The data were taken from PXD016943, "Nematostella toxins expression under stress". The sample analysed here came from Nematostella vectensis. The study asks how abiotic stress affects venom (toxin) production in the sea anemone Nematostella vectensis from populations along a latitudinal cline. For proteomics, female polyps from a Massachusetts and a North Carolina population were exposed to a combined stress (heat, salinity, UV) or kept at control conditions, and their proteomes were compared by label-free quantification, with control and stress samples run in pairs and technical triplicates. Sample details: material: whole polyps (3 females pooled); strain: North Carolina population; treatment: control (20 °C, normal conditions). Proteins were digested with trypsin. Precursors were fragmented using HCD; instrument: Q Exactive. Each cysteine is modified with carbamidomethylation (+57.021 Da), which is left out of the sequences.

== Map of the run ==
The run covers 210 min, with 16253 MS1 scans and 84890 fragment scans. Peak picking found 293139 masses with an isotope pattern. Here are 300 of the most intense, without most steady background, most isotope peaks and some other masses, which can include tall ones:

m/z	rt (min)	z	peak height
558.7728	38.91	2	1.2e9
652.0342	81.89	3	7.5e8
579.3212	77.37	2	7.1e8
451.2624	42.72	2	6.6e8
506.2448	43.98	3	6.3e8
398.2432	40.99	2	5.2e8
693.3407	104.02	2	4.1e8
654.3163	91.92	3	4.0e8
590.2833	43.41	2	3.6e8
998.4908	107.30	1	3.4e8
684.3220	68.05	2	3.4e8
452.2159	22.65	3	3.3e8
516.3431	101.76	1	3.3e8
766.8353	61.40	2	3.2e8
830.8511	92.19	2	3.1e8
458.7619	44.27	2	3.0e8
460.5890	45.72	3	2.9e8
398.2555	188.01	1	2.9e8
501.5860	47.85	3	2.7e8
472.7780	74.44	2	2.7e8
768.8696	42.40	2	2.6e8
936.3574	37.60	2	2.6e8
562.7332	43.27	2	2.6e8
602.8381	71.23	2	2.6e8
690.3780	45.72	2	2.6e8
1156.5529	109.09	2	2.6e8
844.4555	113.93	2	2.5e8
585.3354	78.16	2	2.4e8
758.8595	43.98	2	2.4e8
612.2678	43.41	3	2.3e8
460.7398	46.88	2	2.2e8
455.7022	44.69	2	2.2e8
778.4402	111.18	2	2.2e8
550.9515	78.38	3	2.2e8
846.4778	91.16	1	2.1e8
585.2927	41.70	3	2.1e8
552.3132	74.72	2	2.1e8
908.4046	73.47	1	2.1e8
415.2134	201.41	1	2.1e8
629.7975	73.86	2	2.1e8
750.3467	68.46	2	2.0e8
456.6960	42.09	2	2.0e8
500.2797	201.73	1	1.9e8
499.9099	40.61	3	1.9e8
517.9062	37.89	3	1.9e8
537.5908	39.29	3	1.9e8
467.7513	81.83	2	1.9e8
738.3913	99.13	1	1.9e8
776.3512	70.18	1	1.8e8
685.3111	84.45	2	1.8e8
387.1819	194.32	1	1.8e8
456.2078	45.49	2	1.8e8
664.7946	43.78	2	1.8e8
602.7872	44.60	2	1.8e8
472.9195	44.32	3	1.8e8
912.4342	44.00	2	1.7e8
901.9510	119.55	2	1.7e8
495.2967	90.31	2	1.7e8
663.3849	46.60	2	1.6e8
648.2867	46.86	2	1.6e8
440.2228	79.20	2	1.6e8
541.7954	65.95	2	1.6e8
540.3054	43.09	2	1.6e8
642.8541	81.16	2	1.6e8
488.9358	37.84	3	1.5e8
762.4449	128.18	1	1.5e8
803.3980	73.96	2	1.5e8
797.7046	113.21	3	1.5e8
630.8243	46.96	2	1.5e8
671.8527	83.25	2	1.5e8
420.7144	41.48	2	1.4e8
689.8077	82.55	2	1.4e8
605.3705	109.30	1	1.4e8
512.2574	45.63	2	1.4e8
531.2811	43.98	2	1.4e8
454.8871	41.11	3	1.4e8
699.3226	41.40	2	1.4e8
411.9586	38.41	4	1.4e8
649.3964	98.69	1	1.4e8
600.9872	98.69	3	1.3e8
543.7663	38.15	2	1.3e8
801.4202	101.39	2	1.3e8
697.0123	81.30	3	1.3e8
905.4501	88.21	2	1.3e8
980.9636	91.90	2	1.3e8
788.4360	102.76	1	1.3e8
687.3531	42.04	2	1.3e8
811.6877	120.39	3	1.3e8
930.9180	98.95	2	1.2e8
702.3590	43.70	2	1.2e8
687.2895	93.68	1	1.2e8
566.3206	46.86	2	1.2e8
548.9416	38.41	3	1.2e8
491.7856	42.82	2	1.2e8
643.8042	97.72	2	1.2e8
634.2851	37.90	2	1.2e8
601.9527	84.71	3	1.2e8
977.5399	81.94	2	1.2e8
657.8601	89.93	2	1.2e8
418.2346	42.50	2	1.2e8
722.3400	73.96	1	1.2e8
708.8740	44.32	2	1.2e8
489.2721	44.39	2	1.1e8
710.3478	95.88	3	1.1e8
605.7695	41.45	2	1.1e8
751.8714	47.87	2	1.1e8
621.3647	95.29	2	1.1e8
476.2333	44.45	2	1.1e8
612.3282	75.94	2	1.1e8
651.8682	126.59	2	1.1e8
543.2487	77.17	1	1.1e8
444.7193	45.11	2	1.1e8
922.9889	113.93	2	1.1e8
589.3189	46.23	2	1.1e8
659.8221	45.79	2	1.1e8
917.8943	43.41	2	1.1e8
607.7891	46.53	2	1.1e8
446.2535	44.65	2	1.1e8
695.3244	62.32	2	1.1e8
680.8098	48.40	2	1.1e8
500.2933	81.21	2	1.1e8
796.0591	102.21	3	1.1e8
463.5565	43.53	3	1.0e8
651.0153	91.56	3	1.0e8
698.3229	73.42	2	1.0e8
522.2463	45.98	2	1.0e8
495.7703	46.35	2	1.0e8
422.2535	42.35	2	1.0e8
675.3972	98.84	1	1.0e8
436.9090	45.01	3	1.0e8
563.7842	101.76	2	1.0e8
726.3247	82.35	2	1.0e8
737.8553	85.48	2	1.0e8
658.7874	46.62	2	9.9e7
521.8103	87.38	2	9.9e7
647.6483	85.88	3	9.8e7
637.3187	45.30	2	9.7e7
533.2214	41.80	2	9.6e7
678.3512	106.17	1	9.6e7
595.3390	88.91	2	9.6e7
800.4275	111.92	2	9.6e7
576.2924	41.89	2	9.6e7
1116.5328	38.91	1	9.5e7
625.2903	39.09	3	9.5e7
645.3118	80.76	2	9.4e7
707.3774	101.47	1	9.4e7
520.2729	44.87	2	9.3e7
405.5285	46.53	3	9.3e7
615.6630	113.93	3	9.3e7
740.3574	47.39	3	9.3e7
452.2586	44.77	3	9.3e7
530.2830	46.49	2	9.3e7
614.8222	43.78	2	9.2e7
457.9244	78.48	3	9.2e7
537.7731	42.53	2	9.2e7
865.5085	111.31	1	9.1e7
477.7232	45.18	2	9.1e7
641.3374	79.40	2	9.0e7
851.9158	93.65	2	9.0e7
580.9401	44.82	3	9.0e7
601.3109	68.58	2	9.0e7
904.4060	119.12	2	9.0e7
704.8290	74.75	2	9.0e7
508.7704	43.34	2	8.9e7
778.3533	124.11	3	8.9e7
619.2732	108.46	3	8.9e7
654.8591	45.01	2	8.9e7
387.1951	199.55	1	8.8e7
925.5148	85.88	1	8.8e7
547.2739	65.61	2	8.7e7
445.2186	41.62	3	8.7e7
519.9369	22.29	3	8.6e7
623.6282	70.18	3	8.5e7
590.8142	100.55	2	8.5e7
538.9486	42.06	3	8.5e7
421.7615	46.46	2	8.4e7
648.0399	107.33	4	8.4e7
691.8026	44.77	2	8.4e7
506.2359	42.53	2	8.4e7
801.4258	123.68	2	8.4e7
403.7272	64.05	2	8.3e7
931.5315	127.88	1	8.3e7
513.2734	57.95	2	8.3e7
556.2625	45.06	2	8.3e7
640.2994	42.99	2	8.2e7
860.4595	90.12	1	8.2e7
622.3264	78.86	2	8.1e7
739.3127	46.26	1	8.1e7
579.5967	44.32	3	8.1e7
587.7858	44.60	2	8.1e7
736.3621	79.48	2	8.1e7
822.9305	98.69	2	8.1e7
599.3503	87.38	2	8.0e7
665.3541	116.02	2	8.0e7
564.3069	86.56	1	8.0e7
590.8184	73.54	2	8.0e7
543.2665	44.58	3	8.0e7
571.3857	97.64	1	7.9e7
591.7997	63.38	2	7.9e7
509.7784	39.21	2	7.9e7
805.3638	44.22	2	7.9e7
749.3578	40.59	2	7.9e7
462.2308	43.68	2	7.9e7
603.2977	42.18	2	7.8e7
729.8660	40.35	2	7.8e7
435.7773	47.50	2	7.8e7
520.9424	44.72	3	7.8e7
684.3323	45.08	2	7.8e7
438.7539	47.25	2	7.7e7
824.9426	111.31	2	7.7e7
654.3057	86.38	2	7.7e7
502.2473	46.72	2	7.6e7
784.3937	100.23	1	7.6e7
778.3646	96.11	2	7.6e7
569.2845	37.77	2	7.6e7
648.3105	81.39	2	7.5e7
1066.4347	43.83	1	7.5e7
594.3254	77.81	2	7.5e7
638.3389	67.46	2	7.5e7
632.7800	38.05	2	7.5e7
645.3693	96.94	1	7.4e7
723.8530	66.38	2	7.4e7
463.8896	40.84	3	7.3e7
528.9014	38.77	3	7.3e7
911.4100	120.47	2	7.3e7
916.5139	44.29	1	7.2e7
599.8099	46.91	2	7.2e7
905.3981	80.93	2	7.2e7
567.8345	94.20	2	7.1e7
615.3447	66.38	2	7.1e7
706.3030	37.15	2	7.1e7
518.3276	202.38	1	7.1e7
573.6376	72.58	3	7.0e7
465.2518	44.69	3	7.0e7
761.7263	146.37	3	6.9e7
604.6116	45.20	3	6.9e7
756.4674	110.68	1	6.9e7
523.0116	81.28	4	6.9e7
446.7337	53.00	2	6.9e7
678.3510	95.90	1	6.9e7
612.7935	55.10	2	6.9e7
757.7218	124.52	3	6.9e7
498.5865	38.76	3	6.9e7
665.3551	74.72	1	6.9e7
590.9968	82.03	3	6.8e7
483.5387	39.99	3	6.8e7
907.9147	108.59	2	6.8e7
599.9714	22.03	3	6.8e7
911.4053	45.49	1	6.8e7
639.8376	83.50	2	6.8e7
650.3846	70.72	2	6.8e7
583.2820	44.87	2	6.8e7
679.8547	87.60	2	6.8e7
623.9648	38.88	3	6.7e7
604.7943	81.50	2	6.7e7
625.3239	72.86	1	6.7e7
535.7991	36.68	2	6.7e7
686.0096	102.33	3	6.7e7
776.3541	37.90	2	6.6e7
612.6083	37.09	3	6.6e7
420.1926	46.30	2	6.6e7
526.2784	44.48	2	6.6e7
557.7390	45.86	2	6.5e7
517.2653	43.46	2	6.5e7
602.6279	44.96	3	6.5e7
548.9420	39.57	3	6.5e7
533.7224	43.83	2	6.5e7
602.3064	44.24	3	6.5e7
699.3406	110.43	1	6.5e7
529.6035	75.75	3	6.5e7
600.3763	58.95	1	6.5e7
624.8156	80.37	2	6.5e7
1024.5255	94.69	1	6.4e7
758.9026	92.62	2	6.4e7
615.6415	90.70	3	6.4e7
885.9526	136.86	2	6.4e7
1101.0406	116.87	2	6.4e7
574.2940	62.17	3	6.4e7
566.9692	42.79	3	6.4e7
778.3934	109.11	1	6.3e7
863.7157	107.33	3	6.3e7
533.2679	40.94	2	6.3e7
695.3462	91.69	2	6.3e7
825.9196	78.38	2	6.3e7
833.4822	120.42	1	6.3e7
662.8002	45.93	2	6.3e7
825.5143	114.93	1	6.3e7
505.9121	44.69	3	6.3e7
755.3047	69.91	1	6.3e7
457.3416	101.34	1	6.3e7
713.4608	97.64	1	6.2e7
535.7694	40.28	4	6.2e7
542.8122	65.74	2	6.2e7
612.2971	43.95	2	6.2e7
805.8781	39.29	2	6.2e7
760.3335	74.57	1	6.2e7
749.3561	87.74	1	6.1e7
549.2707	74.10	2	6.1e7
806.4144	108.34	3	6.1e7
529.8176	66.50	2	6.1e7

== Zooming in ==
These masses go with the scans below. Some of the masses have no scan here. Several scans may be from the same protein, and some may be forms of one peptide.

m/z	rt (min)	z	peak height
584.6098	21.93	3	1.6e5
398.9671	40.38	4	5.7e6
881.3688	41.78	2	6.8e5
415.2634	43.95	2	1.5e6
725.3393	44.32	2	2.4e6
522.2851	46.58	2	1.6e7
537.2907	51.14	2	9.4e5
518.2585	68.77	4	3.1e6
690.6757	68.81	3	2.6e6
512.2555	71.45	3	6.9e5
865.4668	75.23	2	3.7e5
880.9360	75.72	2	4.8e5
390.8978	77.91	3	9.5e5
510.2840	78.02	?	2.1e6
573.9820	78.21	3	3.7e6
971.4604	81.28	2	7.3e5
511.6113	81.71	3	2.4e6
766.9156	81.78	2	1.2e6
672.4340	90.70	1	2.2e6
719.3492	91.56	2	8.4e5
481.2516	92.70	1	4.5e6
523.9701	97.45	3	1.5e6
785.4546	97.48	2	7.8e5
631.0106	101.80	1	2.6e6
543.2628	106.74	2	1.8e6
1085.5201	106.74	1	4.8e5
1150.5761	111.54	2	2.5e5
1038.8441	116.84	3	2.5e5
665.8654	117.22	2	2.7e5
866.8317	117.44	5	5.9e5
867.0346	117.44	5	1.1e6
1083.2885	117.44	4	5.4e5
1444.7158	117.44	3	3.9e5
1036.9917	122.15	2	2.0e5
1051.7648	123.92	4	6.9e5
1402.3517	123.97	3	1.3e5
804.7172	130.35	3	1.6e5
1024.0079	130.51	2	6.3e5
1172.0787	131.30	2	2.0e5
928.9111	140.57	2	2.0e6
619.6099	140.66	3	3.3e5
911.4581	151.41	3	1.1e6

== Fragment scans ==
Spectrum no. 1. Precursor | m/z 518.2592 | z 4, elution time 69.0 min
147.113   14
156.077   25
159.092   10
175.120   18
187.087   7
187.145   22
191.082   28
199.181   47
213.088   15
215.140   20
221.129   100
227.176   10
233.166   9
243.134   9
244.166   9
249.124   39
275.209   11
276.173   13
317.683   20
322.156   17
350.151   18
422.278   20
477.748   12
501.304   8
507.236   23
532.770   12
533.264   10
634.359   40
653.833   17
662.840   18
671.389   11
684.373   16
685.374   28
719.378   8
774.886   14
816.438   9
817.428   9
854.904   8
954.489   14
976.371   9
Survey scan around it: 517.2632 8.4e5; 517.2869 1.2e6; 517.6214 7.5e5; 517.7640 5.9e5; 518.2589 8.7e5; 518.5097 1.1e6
Candidates, best first:
- TFICTENERDAVPDFKK, 90%
Ion assignments: 147.113 is y1 | 221.129 is a2 | 249.124 is b2 | 275.209 is y2 | 317.683 is y5++ | 422.278 is y3 | 634.359 is y5 | 774.886 is y13++ | 854.904 is y14++

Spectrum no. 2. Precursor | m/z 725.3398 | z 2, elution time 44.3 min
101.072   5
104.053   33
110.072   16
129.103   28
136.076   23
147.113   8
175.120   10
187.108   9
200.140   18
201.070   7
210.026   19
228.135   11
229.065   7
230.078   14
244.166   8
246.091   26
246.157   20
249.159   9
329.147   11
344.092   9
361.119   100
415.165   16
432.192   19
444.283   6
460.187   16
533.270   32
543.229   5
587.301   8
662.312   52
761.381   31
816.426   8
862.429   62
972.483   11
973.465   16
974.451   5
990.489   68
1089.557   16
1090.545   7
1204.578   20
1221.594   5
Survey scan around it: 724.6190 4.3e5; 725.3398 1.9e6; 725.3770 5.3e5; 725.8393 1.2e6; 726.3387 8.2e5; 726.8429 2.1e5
Candidates, best first:
- MNDVQTVEGTEAR, 99%
Ion assignments: 101.072 is Imm-Q | 104.053 is Imm-M | 175.120 is y1 | 200.140 is internal VQ-CO | 228.135 is internal VQ | 229.065 is b2-NH3 | 230.078 is internal ND | 246.091 is b2 | 246.157 is y2 | 329.147 is internal NDV | 344.092 is b3-NH3 | 361.119 is b3 | 432.192 is a4 | 460.187 is b4 | 533.270 is y5 | 662.312 is y6 | 761.381 is y7 | 862.429 is y8 | 972.483 is y9-H2O | 973.465 is y9-NH3 | 990.489 is y9 | 1089.557 is y10 | 1204.578 is y11

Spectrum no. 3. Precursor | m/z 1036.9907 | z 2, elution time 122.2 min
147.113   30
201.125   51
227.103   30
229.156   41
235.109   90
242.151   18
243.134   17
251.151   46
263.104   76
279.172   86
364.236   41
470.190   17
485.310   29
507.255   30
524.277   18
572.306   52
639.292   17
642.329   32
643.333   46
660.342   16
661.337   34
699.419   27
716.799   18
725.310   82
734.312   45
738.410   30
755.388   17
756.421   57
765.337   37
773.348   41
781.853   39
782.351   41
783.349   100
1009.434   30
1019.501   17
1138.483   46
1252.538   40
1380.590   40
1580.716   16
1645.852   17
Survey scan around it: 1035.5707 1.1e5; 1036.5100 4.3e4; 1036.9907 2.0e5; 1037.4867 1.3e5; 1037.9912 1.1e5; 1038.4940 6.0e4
Candidates, best first:
- IHICDGSPEENQSLVDFL, 99%
Ion assignments: 201.125 is internal SL | 227.103 is internal PE | 235.109 is internal DF-CO | 251.151 is b2 | 263.104 is internal DF | 279.172 is y2 | 364.236 is b3 | 470.190 is internal PEEN | 639.292 is b5 | 725.310 is b13-H2O++ | 734.312 is b13++ | 765.337 is b7-H2O | 781.853 is b14-H2O++ | 782.351 is b14-NH3++ | 783.349 is b7 | 1009.434 is b9 | 1138.483 is b10 | 1252.538 is b11 | 1380.590 is b12 | 1580.716 is b14

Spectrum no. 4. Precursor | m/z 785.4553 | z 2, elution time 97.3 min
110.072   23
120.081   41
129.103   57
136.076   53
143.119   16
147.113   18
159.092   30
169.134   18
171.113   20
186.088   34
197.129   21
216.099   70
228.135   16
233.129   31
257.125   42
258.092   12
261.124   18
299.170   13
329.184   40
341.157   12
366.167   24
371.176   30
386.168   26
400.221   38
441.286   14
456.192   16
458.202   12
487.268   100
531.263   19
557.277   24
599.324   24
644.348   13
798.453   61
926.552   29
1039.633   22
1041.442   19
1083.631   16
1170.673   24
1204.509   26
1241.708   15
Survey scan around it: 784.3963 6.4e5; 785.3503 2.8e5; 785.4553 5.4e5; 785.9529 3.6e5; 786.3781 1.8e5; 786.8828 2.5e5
Candidates, best first:
- TNLAMLKPTIPGWK, 90%
Ion assignments: 129.103 is y1-H2O | 147.113 is y1 | 159.092 is Imm-W | 216.099 is b2 | 228.135 is internal NL | 299.170 is internal NLA | 329.184 is b3 | 400.221 is b4 | 487.268 is y4 | 531.263 is b5 | 644.348 is b6 | 798.453 is y7 | 926.552 is y8 | 1039.633 is y9 | 1083.631 is b10 | 1170.673 is y10 | 1241.708 is y11

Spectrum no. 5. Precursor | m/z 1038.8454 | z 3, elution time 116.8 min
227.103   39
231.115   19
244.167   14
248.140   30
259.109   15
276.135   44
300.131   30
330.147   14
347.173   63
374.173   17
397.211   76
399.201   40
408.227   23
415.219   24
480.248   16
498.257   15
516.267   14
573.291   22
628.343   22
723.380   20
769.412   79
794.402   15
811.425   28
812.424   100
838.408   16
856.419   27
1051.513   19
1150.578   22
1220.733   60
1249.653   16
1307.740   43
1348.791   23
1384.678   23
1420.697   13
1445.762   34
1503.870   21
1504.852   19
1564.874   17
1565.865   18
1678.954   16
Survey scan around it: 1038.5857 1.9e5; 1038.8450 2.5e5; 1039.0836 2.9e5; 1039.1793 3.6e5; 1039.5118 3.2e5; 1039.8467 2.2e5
Candidates, best first:
- QFAPEFYGDDELKEPVVVQESDAINFK, 90%
Ion assignments: 248.140 is a2 | 259.109 is b2-NH3 | 276.135 is b2 | 330.147 is b3-NH3 | 347.173 is b3 | 374.173 is internal PEF | 408.227 is y3 | 723.380 is y13++ | 794.402 is y7 | 1051.513 is y9 | 1150.578 is y10 | 1249.653 is y11 | 1384.678 is y24++ | 1445.762 is y13

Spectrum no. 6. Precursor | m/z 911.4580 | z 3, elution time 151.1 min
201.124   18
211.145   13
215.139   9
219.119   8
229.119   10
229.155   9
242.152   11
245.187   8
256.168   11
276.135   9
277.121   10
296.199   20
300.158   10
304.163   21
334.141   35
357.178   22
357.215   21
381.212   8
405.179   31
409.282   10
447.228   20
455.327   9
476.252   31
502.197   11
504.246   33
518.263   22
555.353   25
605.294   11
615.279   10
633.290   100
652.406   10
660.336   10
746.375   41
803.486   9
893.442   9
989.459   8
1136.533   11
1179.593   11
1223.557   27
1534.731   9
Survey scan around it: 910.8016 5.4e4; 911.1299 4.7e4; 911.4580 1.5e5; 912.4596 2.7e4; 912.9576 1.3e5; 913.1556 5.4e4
Candidates, best first:
- EDAQ(deam)LLGLGADIPTISFDDVLQDER at M+1, 70%
- EDAQLLGLGADIPTISFDDVLQDER at M+2, 20%
The extra dalton could be deamidation or an isotope peak.
Ion assignments, assuming the first: 304.163 is y2 | 660.336 is y5 | 989.459 is y8 | 1136.533 is y9 | 1179.593 is b12-H2O | 1223.557 is y10 | 1534.731 is y13

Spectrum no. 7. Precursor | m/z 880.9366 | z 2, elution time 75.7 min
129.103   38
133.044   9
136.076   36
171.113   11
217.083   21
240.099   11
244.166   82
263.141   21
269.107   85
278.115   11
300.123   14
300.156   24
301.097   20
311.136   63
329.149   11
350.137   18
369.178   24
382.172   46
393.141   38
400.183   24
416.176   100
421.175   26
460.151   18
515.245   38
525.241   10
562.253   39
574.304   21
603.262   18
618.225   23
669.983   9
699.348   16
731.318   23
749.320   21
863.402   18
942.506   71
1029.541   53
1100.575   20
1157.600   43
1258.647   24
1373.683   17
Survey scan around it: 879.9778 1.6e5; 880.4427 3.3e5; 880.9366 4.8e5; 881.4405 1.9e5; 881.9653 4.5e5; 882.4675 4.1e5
Candidates, best first:
- IGSEDTGASPASIACVPK at M+1, 99%
Ion assignments: 129.103 is y1-H2O | 133.044 is Imm-C(cam) | 171.113 is b2 | 244.166 is y2 | 369.178 is b4-H2O | 574.304 is y5 | 603.262 is b6 | 731.318 is b8 | 942.506 is y9 | 1029.541 is y10 | 1100.575 is y11 | 1157.600 is y12 | 1258.647 is y13 | 1373.683 is y14

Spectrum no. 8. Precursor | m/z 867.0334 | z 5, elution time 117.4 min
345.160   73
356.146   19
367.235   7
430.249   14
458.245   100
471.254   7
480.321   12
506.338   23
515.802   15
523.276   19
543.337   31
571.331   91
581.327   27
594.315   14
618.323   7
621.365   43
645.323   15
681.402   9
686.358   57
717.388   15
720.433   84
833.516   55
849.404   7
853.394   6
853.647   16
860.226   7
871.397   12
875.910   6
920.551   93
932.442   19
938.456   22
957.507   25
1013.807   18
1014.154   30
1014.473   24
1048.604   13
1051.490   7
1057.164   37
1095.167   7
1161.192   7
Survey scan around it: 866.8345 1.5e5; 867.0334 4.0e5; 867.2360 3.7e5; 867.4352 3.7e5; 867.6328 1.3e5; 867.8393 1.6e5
Candidates, best first:
- KVQDFVTENVELCQPDKIHICDGSPEENQSLVDFLVK at M+1, 85%
Ion assignments: 356.146 is internal PEE | 471.254 is b4 | 506.338 is y4 | 515.802 is y9-H2O++ | 618.323 is b5 | 621.365 is y5 | 645.323 is b11++ | 717.388 is b6 | 720.433 is y6 | 833.516 is y7 | 920.551 is y8 | 938.456 is b24+++ | 1013.807 is b26+++ | 1048.604 is y9

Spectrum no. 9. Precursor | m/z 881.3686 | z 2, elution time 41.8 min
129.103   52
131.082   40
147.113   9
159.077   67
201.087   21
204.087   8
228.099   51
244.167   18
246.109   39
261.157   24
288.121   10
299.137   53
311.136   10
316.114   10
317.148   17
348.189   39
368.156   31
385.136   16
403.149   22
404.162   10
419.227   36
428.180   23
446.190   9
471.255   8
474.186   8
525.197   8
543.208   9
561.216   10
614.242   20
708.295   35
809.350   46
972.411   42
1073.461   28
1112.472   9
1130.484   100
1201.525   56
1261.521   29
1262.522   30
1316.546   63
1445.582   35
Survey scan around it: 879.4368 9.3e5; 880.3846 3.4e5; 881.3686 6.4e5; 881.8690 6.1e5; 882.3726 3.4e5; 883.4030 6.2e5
Candidates, best first:
- SASAEDAGTYTCEASNK, 99%
Ion assignments: 129.103 is y1-H2O | 131.082 is a2 | 147.113 is y1 | 159.077 is b2 | 201.087 is internal AE | 228.099 is b3-H2O | 246.109 is b3 | 261.157 is y2 | 288.121 is internal SAE | 299.137 is b4-H2O | 316.114 is internal AED | 317.148 is b4 | 348.189 is y3 | 403.149 is internal SAED | 419.227 is y4 | 428.180 is b5-H2O | 446.190 is b5 | 543.208 is b6-H2O | 561.216 is b6 | 614.242 is b7-H2O | 708.295 is y6 | 809.350 is y7 | 972.411 is y8 | 1073.461 is y9 | 1112.472 is y10-H2O | 1130.484 is y10 | 1201.525 is y11 | 1316.546 is y12 | 1445.582 is y13

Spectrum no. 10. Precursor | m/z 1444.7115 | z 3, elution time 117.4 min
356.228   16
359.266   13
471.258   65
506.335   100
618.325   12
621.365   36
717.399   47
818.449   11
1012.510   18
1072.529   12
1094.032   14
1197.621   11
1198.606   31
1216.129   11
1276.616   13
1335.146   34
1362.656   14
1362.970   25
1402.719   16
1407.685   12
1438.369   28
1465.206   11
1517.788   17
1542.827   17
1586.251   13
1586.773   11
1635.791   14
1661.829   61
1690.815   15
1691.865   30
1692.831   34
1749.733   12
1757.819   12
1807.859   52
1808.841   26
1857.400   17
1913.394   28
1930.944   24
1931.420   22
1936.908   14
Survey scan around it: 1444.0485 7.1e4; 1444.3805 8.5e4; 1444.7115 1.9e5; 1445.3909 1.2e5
Candidates, best first:
- KVQDFVTENVELCQ(deam)PDKIHICDGSPEENQSLVDFLVK at M+1, 60%
- KVQDFVTENVELCQPDKIHICDGSPEEN(deam)QSLVDFLVK at M+1, 20%
- KVQDFVTENVELCQPDKIHICDGSPEENQSLVDFLVK at M+2, 5%
The extra dalton could be deamidation or an isotope peak.
Ion assignments, assuming the first: 356.228 is b3 | 359.266 is y3 | 471.258 is b4 | 506.335 is y4 | 618.325 is b5 | 621.365 is y5 | 717.399 is b6 | 818.449 is b7 | 1094.032 is y19++ | 1402.719 is b12 | 1407.685 is b24++ | 1438.369 is precursor-H2O+++ | 1465.206 is y25++ | 1517.788 is y13 | 1586.251 is y27++ | 1635.791 is y28++ | 1661.829 is y15 | 1692.831 is y29++ | 1807.859 is y31++ | 1857.400 is y32++ | 1913.394 is b33++ | 1930.944 is y33++ | 1936.908 is y17

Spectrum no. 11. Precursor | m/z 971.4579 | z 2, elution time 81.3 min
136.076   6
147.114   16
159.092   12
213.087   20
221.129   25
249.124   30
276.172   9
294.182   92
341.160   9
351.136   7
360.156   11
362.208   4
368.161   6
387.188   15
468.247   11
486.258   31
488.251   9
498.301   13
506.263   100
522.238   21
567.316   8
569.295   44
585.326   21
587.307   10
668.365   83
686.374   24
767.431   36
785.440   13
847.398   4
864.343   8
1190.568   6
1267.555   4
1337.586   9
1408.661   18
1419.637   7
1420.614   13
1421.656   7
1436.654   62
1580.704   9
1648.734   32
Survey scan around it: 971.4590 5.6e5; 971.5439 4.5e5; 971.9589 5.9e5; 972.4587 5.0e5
Against scan 1, the neutral mass is about 128.11 Da lighter. Recurring here: scan 1's b2 and y1. Moved by the same mass: scan 1's y5 to 506.263 (y4 here).
Candidates, best first:
- TFICTENERDAVPDFK, 99%
Ion assignments: 147.114 is y1 | 213.087 is internal PD | 221.129 is a2 | 249.124 is b2 | 276.172 is y2-H2O | 294.182 is y2 | 360.156 is internal PDF | 362.208 is b3 | 488.251 is y4-H2O | 506.263 is y4 | 522.238 is b4 | 847.398 is y14++ | 1337.586 is b11 | 1408.661 is a12 | 1419.637 is b12-NH3 | 1436.654 is b12 | 1580.704 is y13 | 1648.734 is b14

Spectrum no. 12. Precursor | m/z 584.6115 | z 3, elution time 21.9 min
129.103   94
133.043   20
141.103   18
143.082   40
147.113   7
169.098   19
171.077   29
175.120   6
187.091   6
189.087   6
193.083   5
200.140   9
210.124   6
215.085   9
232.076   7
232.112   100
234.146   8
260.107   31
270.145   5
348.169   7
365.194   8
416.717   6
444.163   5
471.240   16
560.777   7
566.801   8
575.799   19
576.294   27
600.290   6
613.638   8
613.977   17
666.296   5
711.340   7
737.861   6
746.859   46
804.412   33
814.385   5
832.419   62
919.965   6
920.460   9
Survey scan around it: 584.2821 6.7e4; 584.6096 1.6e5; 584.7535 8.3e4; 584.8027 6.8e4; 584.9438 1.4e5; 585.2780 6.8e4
Candidates, best first:
- CVACETAKPGANSTASK, 90%
Ion assignments: 129.103 is y1-H2O | 133.043 is a1 | 147.113 is y1 | 171.077 is internal ST-H2O | 189.087 is internal ST | 200.140 is internal AK | 232.076 is internal AC | 232.112 is a2 | 234.146 is y2 | 260.107 is b2 | 416.717 is y9++ | 566.801 is y12++ | 711.340 is y14++ | 737.861 is y15-H2O++ | 746.859 is y15++ | 832.419 is y9

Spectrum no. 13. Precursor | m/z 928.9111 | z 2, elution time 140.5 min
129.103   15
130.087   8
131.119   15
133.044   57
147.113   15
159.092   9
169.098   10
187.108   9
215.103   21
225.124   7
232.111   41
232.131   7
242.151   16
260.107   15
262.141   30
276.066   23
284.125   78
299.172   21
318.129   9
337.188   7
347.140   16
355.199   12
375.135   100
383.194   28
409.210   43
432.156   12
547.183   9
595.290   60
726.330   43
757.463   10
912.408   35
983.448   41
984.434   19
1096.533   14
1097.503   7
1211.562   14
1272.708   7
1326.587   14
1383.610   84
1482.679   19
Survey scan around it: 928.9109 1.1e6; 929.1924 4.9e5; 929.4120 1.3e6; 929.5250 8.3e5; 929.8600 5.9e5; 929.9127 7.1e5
Candidates, best first:
- VDCVGDDIAWMWFDK, 99%
Ion assignments: 129.103 is y1-H2O | 130.087 is y1-NH3 | 133.044 is Imm-C(cam) | 147.113 is y1 | 159.092 is Imm-W | 187.108 is a2 | 215.103 is b2 | 232.111 is internal CV-CO | 260.107 is internal CV | 262.141 is y2 | 276.066 is internal DC | 318.129 is internal WM | 347.140 is a3 | 375.135 is b3 | 409.210 is y3 | 432.156 is internal DCVG | 595.290 is y4 | 726.330 is y5 | 912.408 is y6 | 983.448 is y7 | 1096.533 is y8 | 1211.562 is y9 | 1326.587 is y10 | 1383.610 is y11 | 1482.679 is y12

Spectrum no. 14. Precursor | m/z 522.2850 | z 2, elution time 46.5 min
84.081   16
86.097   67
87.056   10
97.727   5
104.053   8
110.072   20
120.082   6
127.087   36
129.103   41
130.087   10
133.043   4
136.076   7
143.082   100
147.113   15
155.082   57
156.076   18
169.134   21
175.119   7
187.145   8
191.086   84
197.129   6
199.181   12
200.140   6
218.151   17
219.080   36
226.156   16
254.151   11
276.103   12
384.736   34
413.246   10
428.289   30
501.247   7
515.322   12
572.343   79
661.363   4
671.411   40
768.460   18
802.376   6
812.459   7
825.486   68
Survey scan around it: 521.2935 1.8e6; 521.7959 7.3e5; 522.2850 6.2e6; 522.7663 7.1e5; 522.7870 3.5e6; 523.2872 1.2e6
Candidates, best first:
- SMGPVGSPIAK, 99%
Ion assignments: 84.081 is Imm-K-NH3 | 86.097 is Imm-L/I | 104.053 is Imm-M | 127.087 is internal GP-CO | 129.103 is y1-H2O | 130.087 is y1-NH3 | 147.113 is y1 | 155.082 is internal GP | 169.134 is internal PV-CO | 191.086 is a2 | 197.129 is internal PV | 200.140 is y2-H2O | 218.151 is y2 | 219.080 is b2 | 254.151 is internal GPV | 276.103 is b3 | 384.736 is y8++ | 413.246 is y9++ | 428.289 is y4 | 515.322 is y5 | 572.343 is y6 | 671.411 is y7 | 768.460 is y8 | 825.486 is y9

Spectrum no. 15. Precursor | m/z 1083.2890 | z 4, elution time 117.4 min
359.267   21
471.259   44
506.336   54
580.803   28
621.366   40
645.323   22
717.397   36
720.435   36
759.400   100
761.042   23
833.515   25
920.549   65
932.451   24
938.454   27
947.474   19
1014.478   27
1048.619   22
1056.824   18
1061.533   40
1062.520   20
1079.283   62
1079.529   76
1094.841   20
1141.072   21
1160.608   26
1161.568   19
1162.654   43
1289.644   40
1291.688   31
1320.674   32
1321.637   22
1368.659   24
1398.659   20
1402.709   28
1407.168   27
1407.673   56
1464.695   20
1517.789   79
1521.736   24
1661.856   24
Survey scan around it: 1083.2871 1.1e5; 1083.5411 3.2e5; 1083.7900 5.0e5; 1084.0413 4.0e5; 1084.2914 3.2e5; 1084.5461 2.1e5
Candidates, best first:
- KVQDFVTENVELCQPDKIHICDGSPEENQSLVDFLVK, 99%
Ion assignments: 359.267 is y3 | 471.259 is b4 | 506.336 is y4 | 580.803 is b10++ | 621.366 is y5 | 645.323 is b11++ | 717.397 is b6 | 720.435 is y6 | 759.400 is y13++ | 761.042 is b19+++ | 833.515 is y7 | 920.549 is y8 | 938.454 is b24+++ | 947.474 is b8 | 1048.619 is y9 | 1056.824 is b27+++ | 1061.533 is b9 | 1094.841 is b28+++ | 1141.072 is b19++ | 1160.608 is b10 | 1162.654 is y10 | 1289.644 is b11 | 1291.688 is y11 | 1320.674 is y23++ | 1398.659 is b24-NH3++ | 1402.709 is b12 | 1407.168 is b24++ | 1407.673 is b24++ iso1 | 1464.695 is y25++ | 1517.789 is y13 | 1661.856 is y15

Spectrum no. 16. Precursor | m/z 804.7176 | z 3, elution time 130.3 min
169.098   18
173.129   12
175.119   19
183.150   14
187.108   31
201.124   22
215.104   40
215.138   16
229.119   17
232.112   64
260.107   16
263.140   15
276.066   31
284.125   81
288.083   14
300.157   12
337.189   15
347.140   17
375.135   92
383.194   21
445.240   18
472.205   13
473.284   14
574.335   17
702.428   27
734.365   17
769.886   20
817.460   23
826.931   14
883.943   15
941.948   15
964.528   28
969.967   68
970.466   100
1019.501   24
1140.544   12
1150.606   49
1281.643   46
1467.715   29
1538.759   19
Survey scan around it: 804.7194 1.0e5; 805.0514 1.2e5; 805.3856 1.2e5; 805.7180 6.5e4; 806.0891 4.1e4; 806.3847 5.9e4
Against scan 13, the neutral mass is about 555.32 Da heavier. The peaks in common include that scan's b2 and b3. Shifted by that mass: scan 13's y1 to 702.428 (y6 here), y2 to 817.460 (y7 here), y3 to 964.528 (y8 here), y4 to 1150.606 (y9 here), y5 to 1281.643 (y10 here).
Candidates, best first:
- VDCVGDDIAWMWFDKTGQLR, 99%
Ion assignments: 175.119 is y1 | 187.108 is a2 | 201.124 is internal DI-CO | 215.104 is b2 | 229.119 is internal DI | 232.112 is internal CV-CO | 260.107 is internal CV | 276.066 is internal DC | 288.083 is internal GDD | 300.157 is internal DIA | 347.140 is a3 | 375.135 is b3 | 473.284 is y4 | 574.335 is y5 | 702.428 is y6 | 734.365 is y11++ | 769.886 is y12++ | 817.460 is y7 | 883.943 is y14++ | 964.528 is y8 | 969.967 is y16++ | 970.466 is y16++ iso1 | 1019.501 is y17++ | 1150.606 is y9 | 1281.643 is y10 | 1467.715 is y11 | 1538.759 is y12

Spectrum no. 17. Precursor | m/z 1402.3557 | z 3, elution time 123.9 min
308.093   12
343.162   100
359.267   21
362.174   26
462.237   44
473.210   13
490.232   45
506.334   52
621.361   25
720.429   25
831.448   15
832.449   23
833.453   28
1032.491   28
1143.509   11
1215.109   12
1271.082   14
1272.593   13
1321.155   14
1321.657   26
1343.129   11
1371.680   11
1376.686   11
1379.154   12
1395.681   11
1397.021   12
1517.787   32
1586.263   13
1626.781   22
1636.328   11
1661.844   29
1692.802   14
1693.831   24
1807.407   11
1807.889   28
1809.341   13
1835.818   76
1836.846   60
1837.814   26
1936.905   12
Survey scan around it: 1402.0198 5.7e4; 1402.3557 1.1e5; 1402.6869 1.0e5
Candidates, best first:
- VQDFVTENVELCQPDKIHICDGSPEENQSLVDFLVK at M+3, 85%
Ion assignments: 343.162 is b3 | 359.267 is y3 | 362.174 is internal DFV | 462.237 is a4 | 473.210 is b4-NH3 | 490.232 is b4 | 506.334 is y4 | 621.361 is y5 | 720.429 is y6 | 1032.491 is b9 | 1271.082 is b21++ | 1343.129 is b23++ | 1395.681 is precursor-NH3+++ | 1517.787 is y13 | 1626.781 is y28-NH3++ | 1661.844 is y15 | 1936.905 is y17

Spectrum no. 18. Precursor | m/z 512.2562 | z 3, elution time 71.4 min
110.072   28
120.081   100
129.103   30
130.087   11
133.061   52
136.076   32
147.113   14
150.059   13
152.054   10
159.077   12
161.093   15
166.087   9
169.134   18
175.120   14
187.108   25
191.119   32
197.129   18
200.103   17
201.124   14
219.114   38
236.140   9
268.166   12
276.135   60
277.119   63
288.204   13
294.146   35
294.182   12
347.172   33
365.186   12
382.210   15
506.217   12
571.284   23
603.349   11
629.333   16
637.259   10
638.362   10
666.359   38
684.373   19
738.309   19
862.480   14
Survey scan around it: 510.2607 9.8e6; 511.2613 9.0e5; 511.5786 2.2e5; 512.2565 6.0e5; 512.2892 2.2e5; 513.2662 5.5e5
Candidates, best first:
- LREGDIITMDTDR, 85%
Ion assignments: 175.120 is y1 | 191.119 is b3-H2O++ | 382.210 is b3-NH3 | 506.217 is y4 | 571.284 is b5 | 637.259 is y5 | 666.359 is b6-H2O | 684.373 is b6 | 738.309 is y6

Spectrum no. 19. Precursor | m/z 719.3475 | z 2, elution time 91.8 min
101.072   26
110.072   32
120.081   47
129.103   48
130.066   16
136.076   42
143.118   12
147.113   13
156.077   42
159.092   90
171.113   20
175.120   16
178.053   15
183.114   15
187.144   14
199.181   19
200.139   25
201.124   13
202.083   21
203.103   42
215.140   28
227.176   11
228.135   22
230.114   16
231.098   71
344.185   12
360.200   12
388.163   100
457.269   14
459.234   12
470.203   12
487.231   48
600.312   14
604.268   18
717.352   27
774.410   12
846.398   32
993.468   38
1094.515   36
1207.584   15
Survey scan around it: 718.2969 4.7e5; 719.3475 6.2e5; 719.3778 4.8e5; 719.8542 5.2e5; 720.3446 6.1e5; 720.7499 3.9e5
Candidates, best first:
- TELTFELEDNAR, 99%
Ion assignments: 120.081 is Imm-F | 175.120 is y1 | 203.103 is a2 | 231.098 is b2 | 344.185 is b3 | 360.200 is y3 | 604.268 is y5 | 717.352 is y6 | 846.398 is y7 | 993.468 is y8 | 1094.515 is y9 | 1207.584 is y10

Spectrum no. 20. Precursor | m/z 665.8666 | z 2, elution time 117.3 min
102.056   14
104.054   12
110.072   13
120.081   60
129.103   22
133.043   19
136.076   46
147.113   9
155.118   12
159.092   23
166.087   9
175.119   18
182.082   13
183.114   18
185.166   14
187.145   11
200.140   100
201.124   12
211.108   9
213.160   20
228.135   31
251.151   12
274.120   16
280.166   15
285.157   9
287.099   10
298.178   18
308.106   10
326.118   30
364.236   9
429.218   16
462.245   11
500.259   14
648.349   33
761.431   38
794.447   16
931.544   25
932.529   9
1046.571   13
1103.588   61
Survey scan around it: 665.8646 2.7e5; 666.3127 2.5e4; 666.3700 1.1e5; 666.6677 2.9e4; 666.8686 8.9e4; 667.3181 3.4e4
Candidates, best first:
- NLGDGLLSVTWR, 99%
Ion assignments: 159.092 is Imm-W | 175.119 is y1 | 183.114 is internal LS-H2O | 200.140 is a2 | 201.124 is internal LS | 211.108 is b2-NH3 | 228.135 is b2 | 285.157 is b3 | 462.245 is y3 | 648.349 is y5 | 761.431 is y6 | 931.544 is y8 | 1046.571 is y9 | 1103.588 is y10

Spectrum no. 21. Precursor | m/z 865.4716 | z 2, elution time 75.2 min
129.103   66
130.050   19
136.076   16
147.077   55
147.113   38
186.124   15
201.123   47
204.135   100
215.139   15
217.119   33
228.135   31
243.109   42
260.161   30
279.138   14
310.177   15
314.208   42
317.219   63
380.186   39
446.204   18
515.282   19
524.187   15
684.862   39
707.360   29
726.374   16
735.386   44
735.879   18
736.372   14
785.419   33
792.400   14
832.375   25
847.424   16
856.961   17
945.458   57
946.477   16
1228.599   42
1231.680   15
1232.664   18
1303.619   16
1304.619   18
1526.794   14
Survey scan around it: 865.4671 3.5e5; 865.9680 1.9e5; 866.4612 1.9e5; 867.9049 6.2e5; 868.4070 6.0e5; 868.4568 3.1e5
Candidates, best first: unknown

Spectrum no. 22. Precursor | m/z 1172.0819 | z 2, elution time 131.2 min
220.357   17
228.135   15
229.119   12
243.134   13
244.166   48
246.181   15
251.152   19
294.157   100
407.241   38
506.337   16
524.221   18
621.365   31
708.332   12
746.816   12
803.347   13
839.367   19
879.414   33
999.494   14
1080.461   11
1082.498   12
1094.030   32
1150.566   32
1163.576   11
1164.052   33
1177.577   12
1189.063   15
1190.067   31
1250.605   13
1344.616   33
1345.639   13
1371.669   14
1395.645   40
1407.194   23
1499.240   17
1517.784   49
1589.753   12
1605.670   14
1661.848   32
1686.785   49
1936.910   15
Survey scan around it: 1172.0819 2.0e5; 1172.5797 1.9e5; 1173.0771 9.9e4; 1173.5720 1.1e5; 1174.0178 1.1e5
Candidates, best first:
- (carb)-IHICDGSPEENQSLVDFLVK, 40%
Ion assignments: 246.181 is y2 | 294.157 is b2 | 407.241 is b3 | 506.337 is y4 | 621.365 is y5 | 746.816 is b13-H2O++ | 803.347 is b14-H2O++ | 1094.030 is y19++ | 1163.576 is precursor-NH3++ | 1517.784 is y13 | 1661.848 is y15 | 1936.910 is y17

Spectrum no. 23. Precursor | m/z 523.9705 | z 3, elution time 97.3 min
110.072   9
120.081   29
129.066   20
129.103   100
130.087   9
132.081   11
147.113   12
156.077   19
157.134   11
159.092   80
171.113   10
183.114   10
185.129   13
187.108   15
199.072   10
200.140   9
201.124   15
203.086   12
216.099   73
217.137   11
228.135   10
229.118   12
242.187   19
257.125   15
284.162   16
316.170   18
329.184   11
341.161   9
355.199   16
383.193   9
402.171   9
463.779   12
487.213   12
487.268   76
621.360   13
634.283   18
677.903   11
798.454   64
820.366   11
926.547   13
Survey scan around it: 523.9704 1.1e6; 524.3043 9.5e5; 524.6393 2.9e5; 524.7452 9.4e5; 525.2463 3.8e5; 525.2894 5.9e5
The same neutral mass as scan 4, in a different charge state and at about the same time. Shared peaks include that scan's b2, b3, y1, y4, y7 and y8.
Candidates, best first:
- TNLAMLKPTIPGWK, 90%
Ion assignments: 129.103 is y1-H2O | 130.087 is y1-NH3 | 147.113 is y1 | 157.134 is internal LA-CO | 159.092 is Imm-W | 185.129 is internal LA | 199.072 is b2-NH3 | 200.140 is internal NL-CO | 203.086 is internal AM | 216.099 is b2 | 228.135 is internal NL | 242.187 is internal LK | 316.170 is y2-NH3 | 329.184 is b3 | 341.161 is internal PGW | 383.193 is b4-NH3 | 463.779 is y8++ | 487.268 is y4 | 621.360 is y11++ | 677.903 is y12++ | 798.454 is y7 | 926.547 is y8

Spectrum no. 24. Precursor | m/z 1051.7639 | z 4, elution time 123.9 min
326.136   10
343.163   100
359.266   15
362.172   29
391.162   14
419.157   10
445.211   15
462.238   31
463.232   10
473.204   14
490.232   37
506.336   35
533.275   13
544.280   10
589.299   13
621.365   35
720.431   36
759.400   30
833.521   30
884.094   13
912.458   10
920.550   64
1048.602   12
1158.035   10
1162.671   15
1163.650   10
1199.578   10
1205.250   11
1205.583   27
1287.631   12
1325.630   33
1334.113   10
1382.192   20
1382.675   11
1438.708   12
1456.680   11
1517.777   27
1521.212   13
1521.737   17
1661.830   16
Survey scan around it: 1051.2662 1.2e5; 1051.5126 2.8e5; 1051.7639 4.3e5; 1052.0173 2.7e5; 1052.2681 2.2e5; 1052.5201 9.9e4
Candidates, best first:
- VQDFVTENVELCQPDKIHICDGSPEENQSLVDFLVK at M+2, 40%
- VQDFVTENVELCQ(deam)PDKIHICDGSPEENQSLVDFLVK at M+1, 25%
- VQDFVTEN(deam)VELCQPDKIHICDGSPEENQSLVDFLVK at M+1, 25%
The extra dalton could be deamidation or an isotope peak.
Ion assignments, assuming the first: 326.136 is b3-NH3 | 343.163 is b3 | 359.266 is y3 | 362.172 is internal DFV | 391.162 is internal QDF | 462.238 is a4 | 473.204 is b4-NH3 | 490.232 is b4 | 506.336 is y4 | 589.299 is b5 | 621.365 is y5 | 720.431 is y6 | 759.400 is y13++ | 833.521 is y7 | 920.550 is y8 | 1048.602 is y9 | 1205.250 is y31+++ | 1205.583 is y31+++ iso1 | 1325.630 is y34+++ | 1334.113 is b23-H2O++ | 1517.777 is y13 | 1661.830 is y15

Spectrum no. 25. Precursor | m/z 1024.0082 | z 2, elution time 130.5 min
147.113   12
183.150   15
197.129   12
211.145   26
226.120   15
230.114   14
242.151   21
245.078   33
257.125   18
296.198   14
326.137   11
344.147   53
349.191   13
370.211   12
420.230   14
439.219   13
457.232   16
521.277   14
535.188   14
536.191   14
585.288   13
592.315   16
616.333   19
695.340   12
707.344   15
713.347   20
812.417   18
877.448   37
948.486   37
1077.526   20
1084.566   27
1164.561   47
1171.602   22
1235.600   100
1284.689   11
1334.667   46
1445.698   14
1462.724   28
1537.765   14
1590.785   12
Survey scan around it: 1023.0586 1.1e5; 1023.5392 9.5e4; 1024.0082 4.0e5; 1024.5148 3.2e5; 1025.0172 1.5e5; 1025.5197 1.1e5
Candidates, best first:
- EDVLQQVASEAGLDATAAMK, 99%
Ion assignments: 147.113 is y1 | 242.151 is internal LQ | 245.078 is b2 | 257.125 is internal QQ | 326.137 is b3-H2O | 344.147 is b3 | 349.191 is y3 | 370.211 is internal LQQ | 420.230 is y4 | 439.219 is b4-H2O | 457.232 is b4 | 521.277 is y5 | 585.288 is b5 | 592.315 is y6 | 695.340 is b6-H2O | 707.344 is y7 | 713.347 is b6 | 812.417 is b7 | 877.448 is y9 | 948.486 is y10 | 1077.526 is y11 | 1164.561 is y12 | 1235.600 is y13 | 1334.667 is y14 | 1445.698 is y15-NH3 | 1462.724 is y15 | 1590.785 is y16

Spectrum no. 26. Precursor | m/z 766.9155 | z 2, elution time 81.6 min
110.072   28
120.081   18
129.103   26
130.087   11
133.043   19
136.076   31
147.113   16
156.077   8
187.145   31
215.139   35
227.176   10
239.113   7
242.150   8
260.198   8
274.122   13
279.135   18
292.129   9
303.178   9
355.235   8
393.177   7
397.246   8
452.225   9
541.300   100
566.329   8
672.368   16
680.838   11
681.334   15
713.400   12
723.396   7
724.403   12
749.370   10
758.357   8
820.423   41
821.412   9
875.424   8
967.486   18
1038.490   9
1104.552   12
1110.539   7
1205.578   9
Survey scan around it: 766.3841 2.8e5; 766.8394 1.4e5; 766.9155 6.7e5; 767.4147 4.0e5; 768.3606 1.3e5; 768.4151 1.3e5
Candidates, best first:
- TIITHFPADNYIK, 99%
Ion assignments: 110.072 is Imm-H | 120.081 is Imm-F | 129.103 is y1-H2O | 130.087 is y1-NH3 | 136.076 is Imm-Y | 147.113 is y1 | 187.145 is a2 | 215.139 is b2 | 227.176 is internal II | 239.113 is internal TH | 260.198 is y2 | 566.329 is b5 | 713.400 is b6 | 820.423 is y7 | 967.486 is y8 | 1104.552 is y9 | 1205.578 is y10

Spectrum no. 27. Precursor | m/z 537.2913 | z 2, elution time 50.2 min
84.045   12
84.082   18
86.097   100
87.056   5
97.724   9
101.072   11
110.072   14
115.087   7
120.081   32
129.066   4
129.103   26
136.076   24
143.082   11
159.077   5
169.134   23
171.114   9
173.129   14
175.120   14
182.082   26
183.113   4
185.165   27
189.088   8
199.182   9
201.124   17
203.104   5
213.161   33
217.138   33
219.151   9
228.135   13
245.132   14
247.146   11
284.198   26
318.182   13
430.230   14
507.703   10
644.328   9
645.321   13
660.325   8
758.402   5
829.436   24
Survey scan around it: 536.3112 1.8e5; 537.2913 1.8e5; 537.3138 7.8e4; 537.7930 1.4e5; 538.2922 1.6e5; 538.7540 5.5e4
Candidates, best first:
- IMALTNPEGK, 85%
Ion assignments: 84.045 is Imm-E-H2O | 84.082 is Imm-K-NH3 | 86.097 is Imm-L/I | 87.056 is Imm-N | 129.103 is y1-H2O | 217.138 is a2 | 245.132 is b2 | 430.230 is y4 | 645.321 is y6 | 758.402 is y7 | 829.436 is y8

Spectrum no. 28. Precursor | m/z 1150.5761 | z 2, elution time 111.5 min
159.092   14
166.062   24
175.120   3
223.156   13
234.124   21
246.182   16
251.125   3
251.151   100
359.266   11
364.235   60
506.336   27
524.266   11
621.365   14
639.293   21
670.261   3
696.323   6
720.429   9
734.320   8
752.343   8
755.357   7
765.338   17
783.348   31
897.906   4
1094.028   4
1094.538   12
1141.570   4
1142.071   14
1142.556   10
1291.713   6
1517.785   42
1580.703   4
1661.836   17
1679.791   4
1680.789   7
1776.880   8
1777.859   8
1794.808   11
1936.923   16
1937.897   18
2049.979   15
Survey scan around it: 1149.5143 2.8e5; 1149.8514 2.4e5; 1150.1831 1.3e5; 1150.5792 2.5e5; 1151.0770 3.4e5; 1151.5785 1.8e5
Against scan 3, the neutral mass is about 227.17 Da heavier. Shared peaks include scan 3's b2, b3, b5, b7, b13++ and b14. Moved by the same mass: scan 3's y2 to 506.336 (y4 here).
Candidates, best first:
- IHICDGSPEENQSLVDFLVK, 99%
Ion assignments: 223.156 is a2 | 246.182 is y2 | 251.151 is b2 | 359.266 is y3 | 364.235 is b3 | 506.336 is y4 | 524.266 is b4 | 621.365 is y5 | 639.293 is b5 | 696.323 is b6 | 720.429 is y6 | 734.320 is b13++ | 755.357 is a7 | 765.338 is b7-H2O | 783.348 is b7 | 897.906 is b16++ | 1094.028 is y19++ | 1141.570 is precursor-H2O++ | 1142.071 is precursor-NH3++ | 1291.713 is y11 | 1517.785 is y13 | 1580.703 is b14 | 1661.836 is y15 | 1679.791 is b15 | 1680.789 is b15 iso1 | 1776.880 is y16 | 1794.808 is b16 | 1936.923 is y17 | 2049.979 is y18

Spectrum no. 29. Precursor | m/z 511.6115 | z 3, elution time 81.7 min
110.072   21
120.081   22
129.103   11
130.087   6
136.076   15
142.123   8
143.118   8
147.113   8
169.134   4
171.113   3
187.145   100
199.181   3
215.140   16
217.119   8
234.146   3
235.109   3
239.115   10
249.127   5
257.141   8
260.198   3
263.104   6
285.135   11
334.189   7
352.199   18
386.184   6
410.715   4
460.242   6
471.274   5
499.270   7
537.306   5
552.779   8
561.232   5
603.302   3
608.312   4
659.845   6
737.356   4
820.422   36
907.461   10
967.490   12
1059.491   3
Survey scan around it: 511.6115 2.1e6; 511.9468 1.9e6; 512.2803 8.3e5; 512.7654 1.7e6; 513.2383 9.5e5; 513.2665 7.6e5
Same neutral mass as scan 26, at another charge and at about the same time. The peaks in common include scan 26's b2, y1, y2, y7 and y8.
Candidates, best first:
- TIITHFPADNYIK, 99%
Ion assignments: 110.072 is Imm-H | 120.081 is Imm-F | 129.103 is y1-H2O | 130.087 is y1-NH3 | 136.076 is Imm-Y | 147.113 is y1 | 187.145 is a2 | 215.140 is b2 | 239.115 is internal TH | 257.141 is internal HF-CO | 260.198 is y2 | 285.135 is internal HF | 334.189 is internal ITH-H2O | 352.199 is internal ITH | 386.184 is internal THF | 410.715 is y7++ | 499.270 is internal ITHF | 537.306 is y4 | 552.779 is y9++ | 561.232 is internal PADNY | 603.302 is y10++ | 659.845 is y11++ | 820.422 is y7 | 967.490 is y8

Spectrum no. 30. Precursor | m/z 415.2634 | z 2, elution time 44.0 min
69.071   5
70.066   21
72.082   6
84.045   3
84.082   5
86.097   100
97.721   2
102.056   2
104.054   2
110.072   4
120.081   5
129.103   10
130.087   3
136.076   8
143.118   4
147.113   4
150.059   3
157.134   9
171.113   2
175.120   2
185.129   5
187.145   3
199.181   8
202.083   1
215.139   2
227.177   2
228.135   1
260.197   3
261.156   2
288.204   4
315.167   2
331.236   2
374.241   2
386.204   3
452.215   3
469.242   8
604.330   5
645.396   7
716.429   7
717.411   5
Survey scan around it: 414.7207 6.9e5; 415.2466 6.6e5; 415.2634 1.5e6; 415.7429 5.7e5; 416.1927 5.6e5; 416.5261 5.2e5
Candidates, best first:
- IASNIALK, 99%
Ion assignments: 84.082 is Imm-K-NH3 | 86.097 is Imm-L/I | 129.103 is y1-H2O | 130.087 is y1-NH3 | 147.113 is y1 | 157.134 is a2 | 185.129 is b2 | 202.083 is internal SN | 228.135 is internal NI | 260.197 is y2 | 315.167 is internal SNI | 331.236 is y3 | 386.204 is b4 | 645.396 is y6 | 716.429 is y7

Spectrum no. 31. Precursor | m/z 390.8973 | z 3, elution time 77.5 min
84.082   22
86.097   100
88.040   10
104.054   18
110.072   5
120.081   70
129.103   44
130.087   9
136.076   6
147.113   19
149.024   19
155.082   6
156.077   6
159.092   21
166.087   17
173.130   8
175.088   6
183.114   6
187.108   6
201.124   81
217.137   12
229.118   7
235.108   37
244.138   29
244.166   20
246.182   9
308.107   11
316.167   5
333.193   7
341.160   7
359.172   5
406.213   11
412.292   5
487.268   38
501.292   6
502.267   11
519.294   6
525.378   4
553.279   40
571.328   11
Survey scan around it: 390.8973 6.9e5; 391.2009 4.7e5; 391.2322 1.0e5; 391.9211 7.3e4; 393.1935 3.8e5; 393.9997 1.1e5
Candidates, best first:
- MLKPTIPGWK, 80%
Ion assignments: 84.082 is Imm-K-NH3 | 86.097 is Imm-L/I | 104.054 is Imm-M | 129.103 is y1-H2O | 130.087 is y1-NH3 | 147.113 is y1 | 159.092 is Imm-W | 217.137 is a2 | 244.138 is y4++ | 316.167 is y2-NH3 | 333.193 is y2 | 341.160 is internal PGW | 487.268 is y4 | 571.328 is b5

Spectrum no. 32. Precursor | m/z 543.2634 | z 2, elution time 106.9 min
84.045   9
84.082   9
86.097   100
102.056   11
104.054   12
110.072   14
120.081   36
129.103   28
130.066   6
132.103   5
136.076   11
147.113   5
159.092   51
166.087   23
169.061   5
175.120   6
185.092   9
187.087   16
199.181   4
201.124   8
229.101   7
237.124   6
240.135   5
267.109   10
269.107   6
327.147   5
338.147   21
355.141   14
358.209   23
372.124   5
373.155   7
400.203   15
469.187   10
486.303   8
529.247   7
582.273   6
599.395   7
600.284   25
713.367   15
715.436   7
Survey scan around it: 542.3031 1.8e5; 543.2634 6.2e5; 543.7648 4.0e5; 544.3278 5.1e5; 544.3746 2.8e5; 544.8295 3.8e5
Candidates, best first:
- EGWLAEHML, 99%
Ion assignments: 84.045 is Imm-E-H2O | 86.097 is Imm-L/I | 102.056 is a1 | 104.054 is Imm-M | 110.072 is Imm-H | 132.103 is y1 | 159.092 is Imm-W | 169.061 is b2-H2O | 267.109 is internal EH | 269.107 is internal HM | 338.147 is internal AEH | 355.141 is b3-H2O | 373.155 is b3 | 400.203 is y3 | 469.187 is internal AEHM | 529.247 is y4 | 582.273 is y5-H2O | 600.284 is y5 | 713.367 is y6

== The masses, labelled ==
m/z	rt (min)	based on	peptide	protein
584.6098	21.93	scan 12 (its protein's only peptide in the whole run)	CVACETAKPGANSTASK	Nuclear pore complex protein Nup153 (A7RLZ5) (rests on one peptide)
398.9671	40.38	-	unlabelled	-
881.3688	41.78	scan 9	SASAEDAGTYTCEASNK	Ig-like domain-containing protein (A7RGL7)
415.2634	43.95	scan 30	IASNIALK	phosphoenolpyruvate carboxykinase (GTP) (A7S418)
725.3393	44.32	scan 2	MNDVQTVEGTEAR	Ig-like domain-containing protein (A7RGL7)
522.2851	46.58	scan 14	SMGPVGSPIAK	phosphoenolpyruvate carboxykinase (GTP) (A7S418)
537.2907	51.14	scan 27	IMALTNPEGK	phosphoenolpyruvate carboxykinase (GTP) (A7S418)
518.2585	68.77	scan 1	TFICTENERDAVPDFKK	phosphoenolpyruvate carboxykinase (GTP) (A7S418)
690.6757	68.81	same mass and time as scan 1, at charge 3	TFICTENERDAVPDFKK	phosphoenolpyruvate carboxykinase (GTP) (A7S418)
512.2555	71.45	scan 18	LREGDIITMDTDR	Gamma-butyrobetaine hydroxylase-like N-terminal domain-containing protein (A7SHP3)
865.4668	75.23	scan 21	unlabelled	-
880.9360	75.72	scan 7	IGSEDTGASPASIACVPK at M+1	Gamma-butyrobetaine hydroxylase-like N-terminal domain-containing protein (A7SHP3)
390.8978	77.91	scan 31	MLKPTIPGWK (uncertain)	phosphoenolpyruvate carboxykinase (GTP) (A7S418), if the peptide is right
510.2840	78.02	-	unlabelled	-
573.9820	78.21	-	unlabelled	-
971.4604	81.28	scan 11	TFICTENERDAVPDFK	phosphoenolpyruvate carboxykinase (GTP) (A7S418)
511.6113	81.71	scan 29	TIITHFPADNYIK	phosphoenolpyruvate carboxykinase (GTP) (A7S418)
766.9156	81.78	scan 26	TIITHFPADNYIK	phosphoenolpyruvate carboxykinase (GTP) (A7S418)
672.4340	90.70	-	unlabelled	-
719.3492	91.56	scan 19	TELTFELEDNAR	GOLD domain-containing protein (A7S2I7)
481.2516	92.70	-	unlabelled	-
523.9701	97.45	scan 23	TNLAMLKPTIPGWK	phosphoenolpyruvate carboxykinase (GTP) (A7S418)
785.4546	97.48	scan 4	TNLAMLKPTIPGWK	phosphoenolpyruvate carboxykinase (GTP) (A7S418)
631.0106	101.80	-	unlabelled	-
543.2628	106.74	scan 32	EGWLAEHML	phosphoenolpyruvate carboxykinase (GTP) (A7S418)
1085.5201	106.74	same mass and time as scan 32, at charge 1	EGWLAEHML	phosphoenolpyruvate carboxykinase (GTP) (A7S418)
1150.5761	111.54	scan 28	IHICDGSPEENQSLVDFLVK	phosphoenolpyruvate carboxykinase (GTP) (A7S418)
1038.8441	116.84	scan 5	QFAPEFYGDDELKEPVVVQESDAINFK	Ig-like domain-containing protein (A7RGL7)
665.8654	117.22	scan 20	NLGDGLLSVTWR	Gamma-butyrobetaine hydroxylase-like N-terminal domain-containing protein (A7SHP3)
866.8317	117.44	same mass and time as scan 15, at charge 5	KVQDFVTENVELCQPDKIHICDGSPEENQSLVDFLVK	phosphoenolpyruvate carboxykinase (GTP) (A7S418)
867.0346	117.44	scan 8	KVQDFVTENVELCQPDKIHICDGSPEENQSLVDFLVK at M+1	phosphoenolpyruvate carboxykinase (GTP) (A7S418)
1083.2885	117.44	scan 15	KVQDFVTENVELCQPDKIHICDGSPEENQSLVDFLVK	phosphoenolpyruvate carboxykinase (GTP) (A7S418)
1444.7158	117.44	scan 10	KVQDFVTENVELCQ(deam)PDKIHICDGSPEENQSLVDFLVK at M+1 (uncertain)	phosphoenolpyruvate carboxykinase (GTP) (A7S418)
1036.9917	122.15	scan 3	IHICDGSPEENQSLVDFL	phosphoenolpyruvate carboxykinase (GTP) (A7S418)
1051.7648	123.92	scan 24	VQDFVTENVELCQPDKIHICDGSPEENQSLVDFLVK at M+2 (uncertain)	phosphoenolpyruvate carboxykinase (GTP) (A7S418)
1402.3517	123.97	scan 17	VQDFVTENVELCQPDKIHICDGSPEENQSLVDFLVK at M+3	phosphoenolpyruvate carboxykinase (GTP) (A7S418)
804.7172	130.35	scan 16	VDCVGDDIAWMWFDKTGQLR	phosphoenolpyruvate carboxykinase (GTP) (A7S418)
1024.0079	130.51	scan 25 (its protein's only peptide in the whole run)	EDVLQQVASEAGLDATAAMK	DSBA-like thioredoxin domain-containing protein (A7RV26) (rests on one peptide)
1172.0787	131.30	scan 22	(carb)-IHICDGSPEENQSLVDFLVK (only a guess)	phosphoenolpyruvate carboxykinase (GTP) (A7S418), if the peptide is right
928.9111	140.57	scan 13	VDCVGDDIAWMWFDK	phosphoenolpyruvate carboxykinase (GTP) (A7S418)
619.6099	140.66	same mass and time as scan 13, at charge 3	VDCVGDDIAWMWFDK	phosphoenolpyruvate carboxykinase (GTP) (A7S418)
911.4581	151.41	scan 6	EDAQ(deam)LLGLGADIPTISFDDVLQDER at M+1 (uncertain)	Gamma-butyrobetaine hydroxylase-like N-terminal domain-containing protein (A7SHP3)

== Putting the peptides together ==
- Scans 1, 3, 4, 8, 10, 11, 13, 14, 15, 16, 17, 23, 24, 26, 27, 28, 29, 30 and 32: 14 peptides of phosphoenolpyruvate carboxykinase (GTP) (NEMVEDRAFT_v1g103590, A7S418). These scans cover residues 19-55, 85-101, 142-152, 213-225, 246-272 and 287-320 of its 622 residues. Scans 22 and 31 may belong here too.
- Scans 2, 5 and 9: 3 peptides of Ig-like domain-containing protein (NEMVEDRAFT_v1g80526, A7RGL7). These scans cover residues 380-392, 467-493 and 534-550 of its 553 residues.
- Scans 6, 7, 18 and 20: 4 peptides of Gamma-butyrobetaine hydroxylase-like N-terminal domain-containing protein (NEMVEDRAFT_v1g170739, A7SHP3). These scans cover residues 44-55, 148-172, 224-241 and 373-385 of its 438 residues.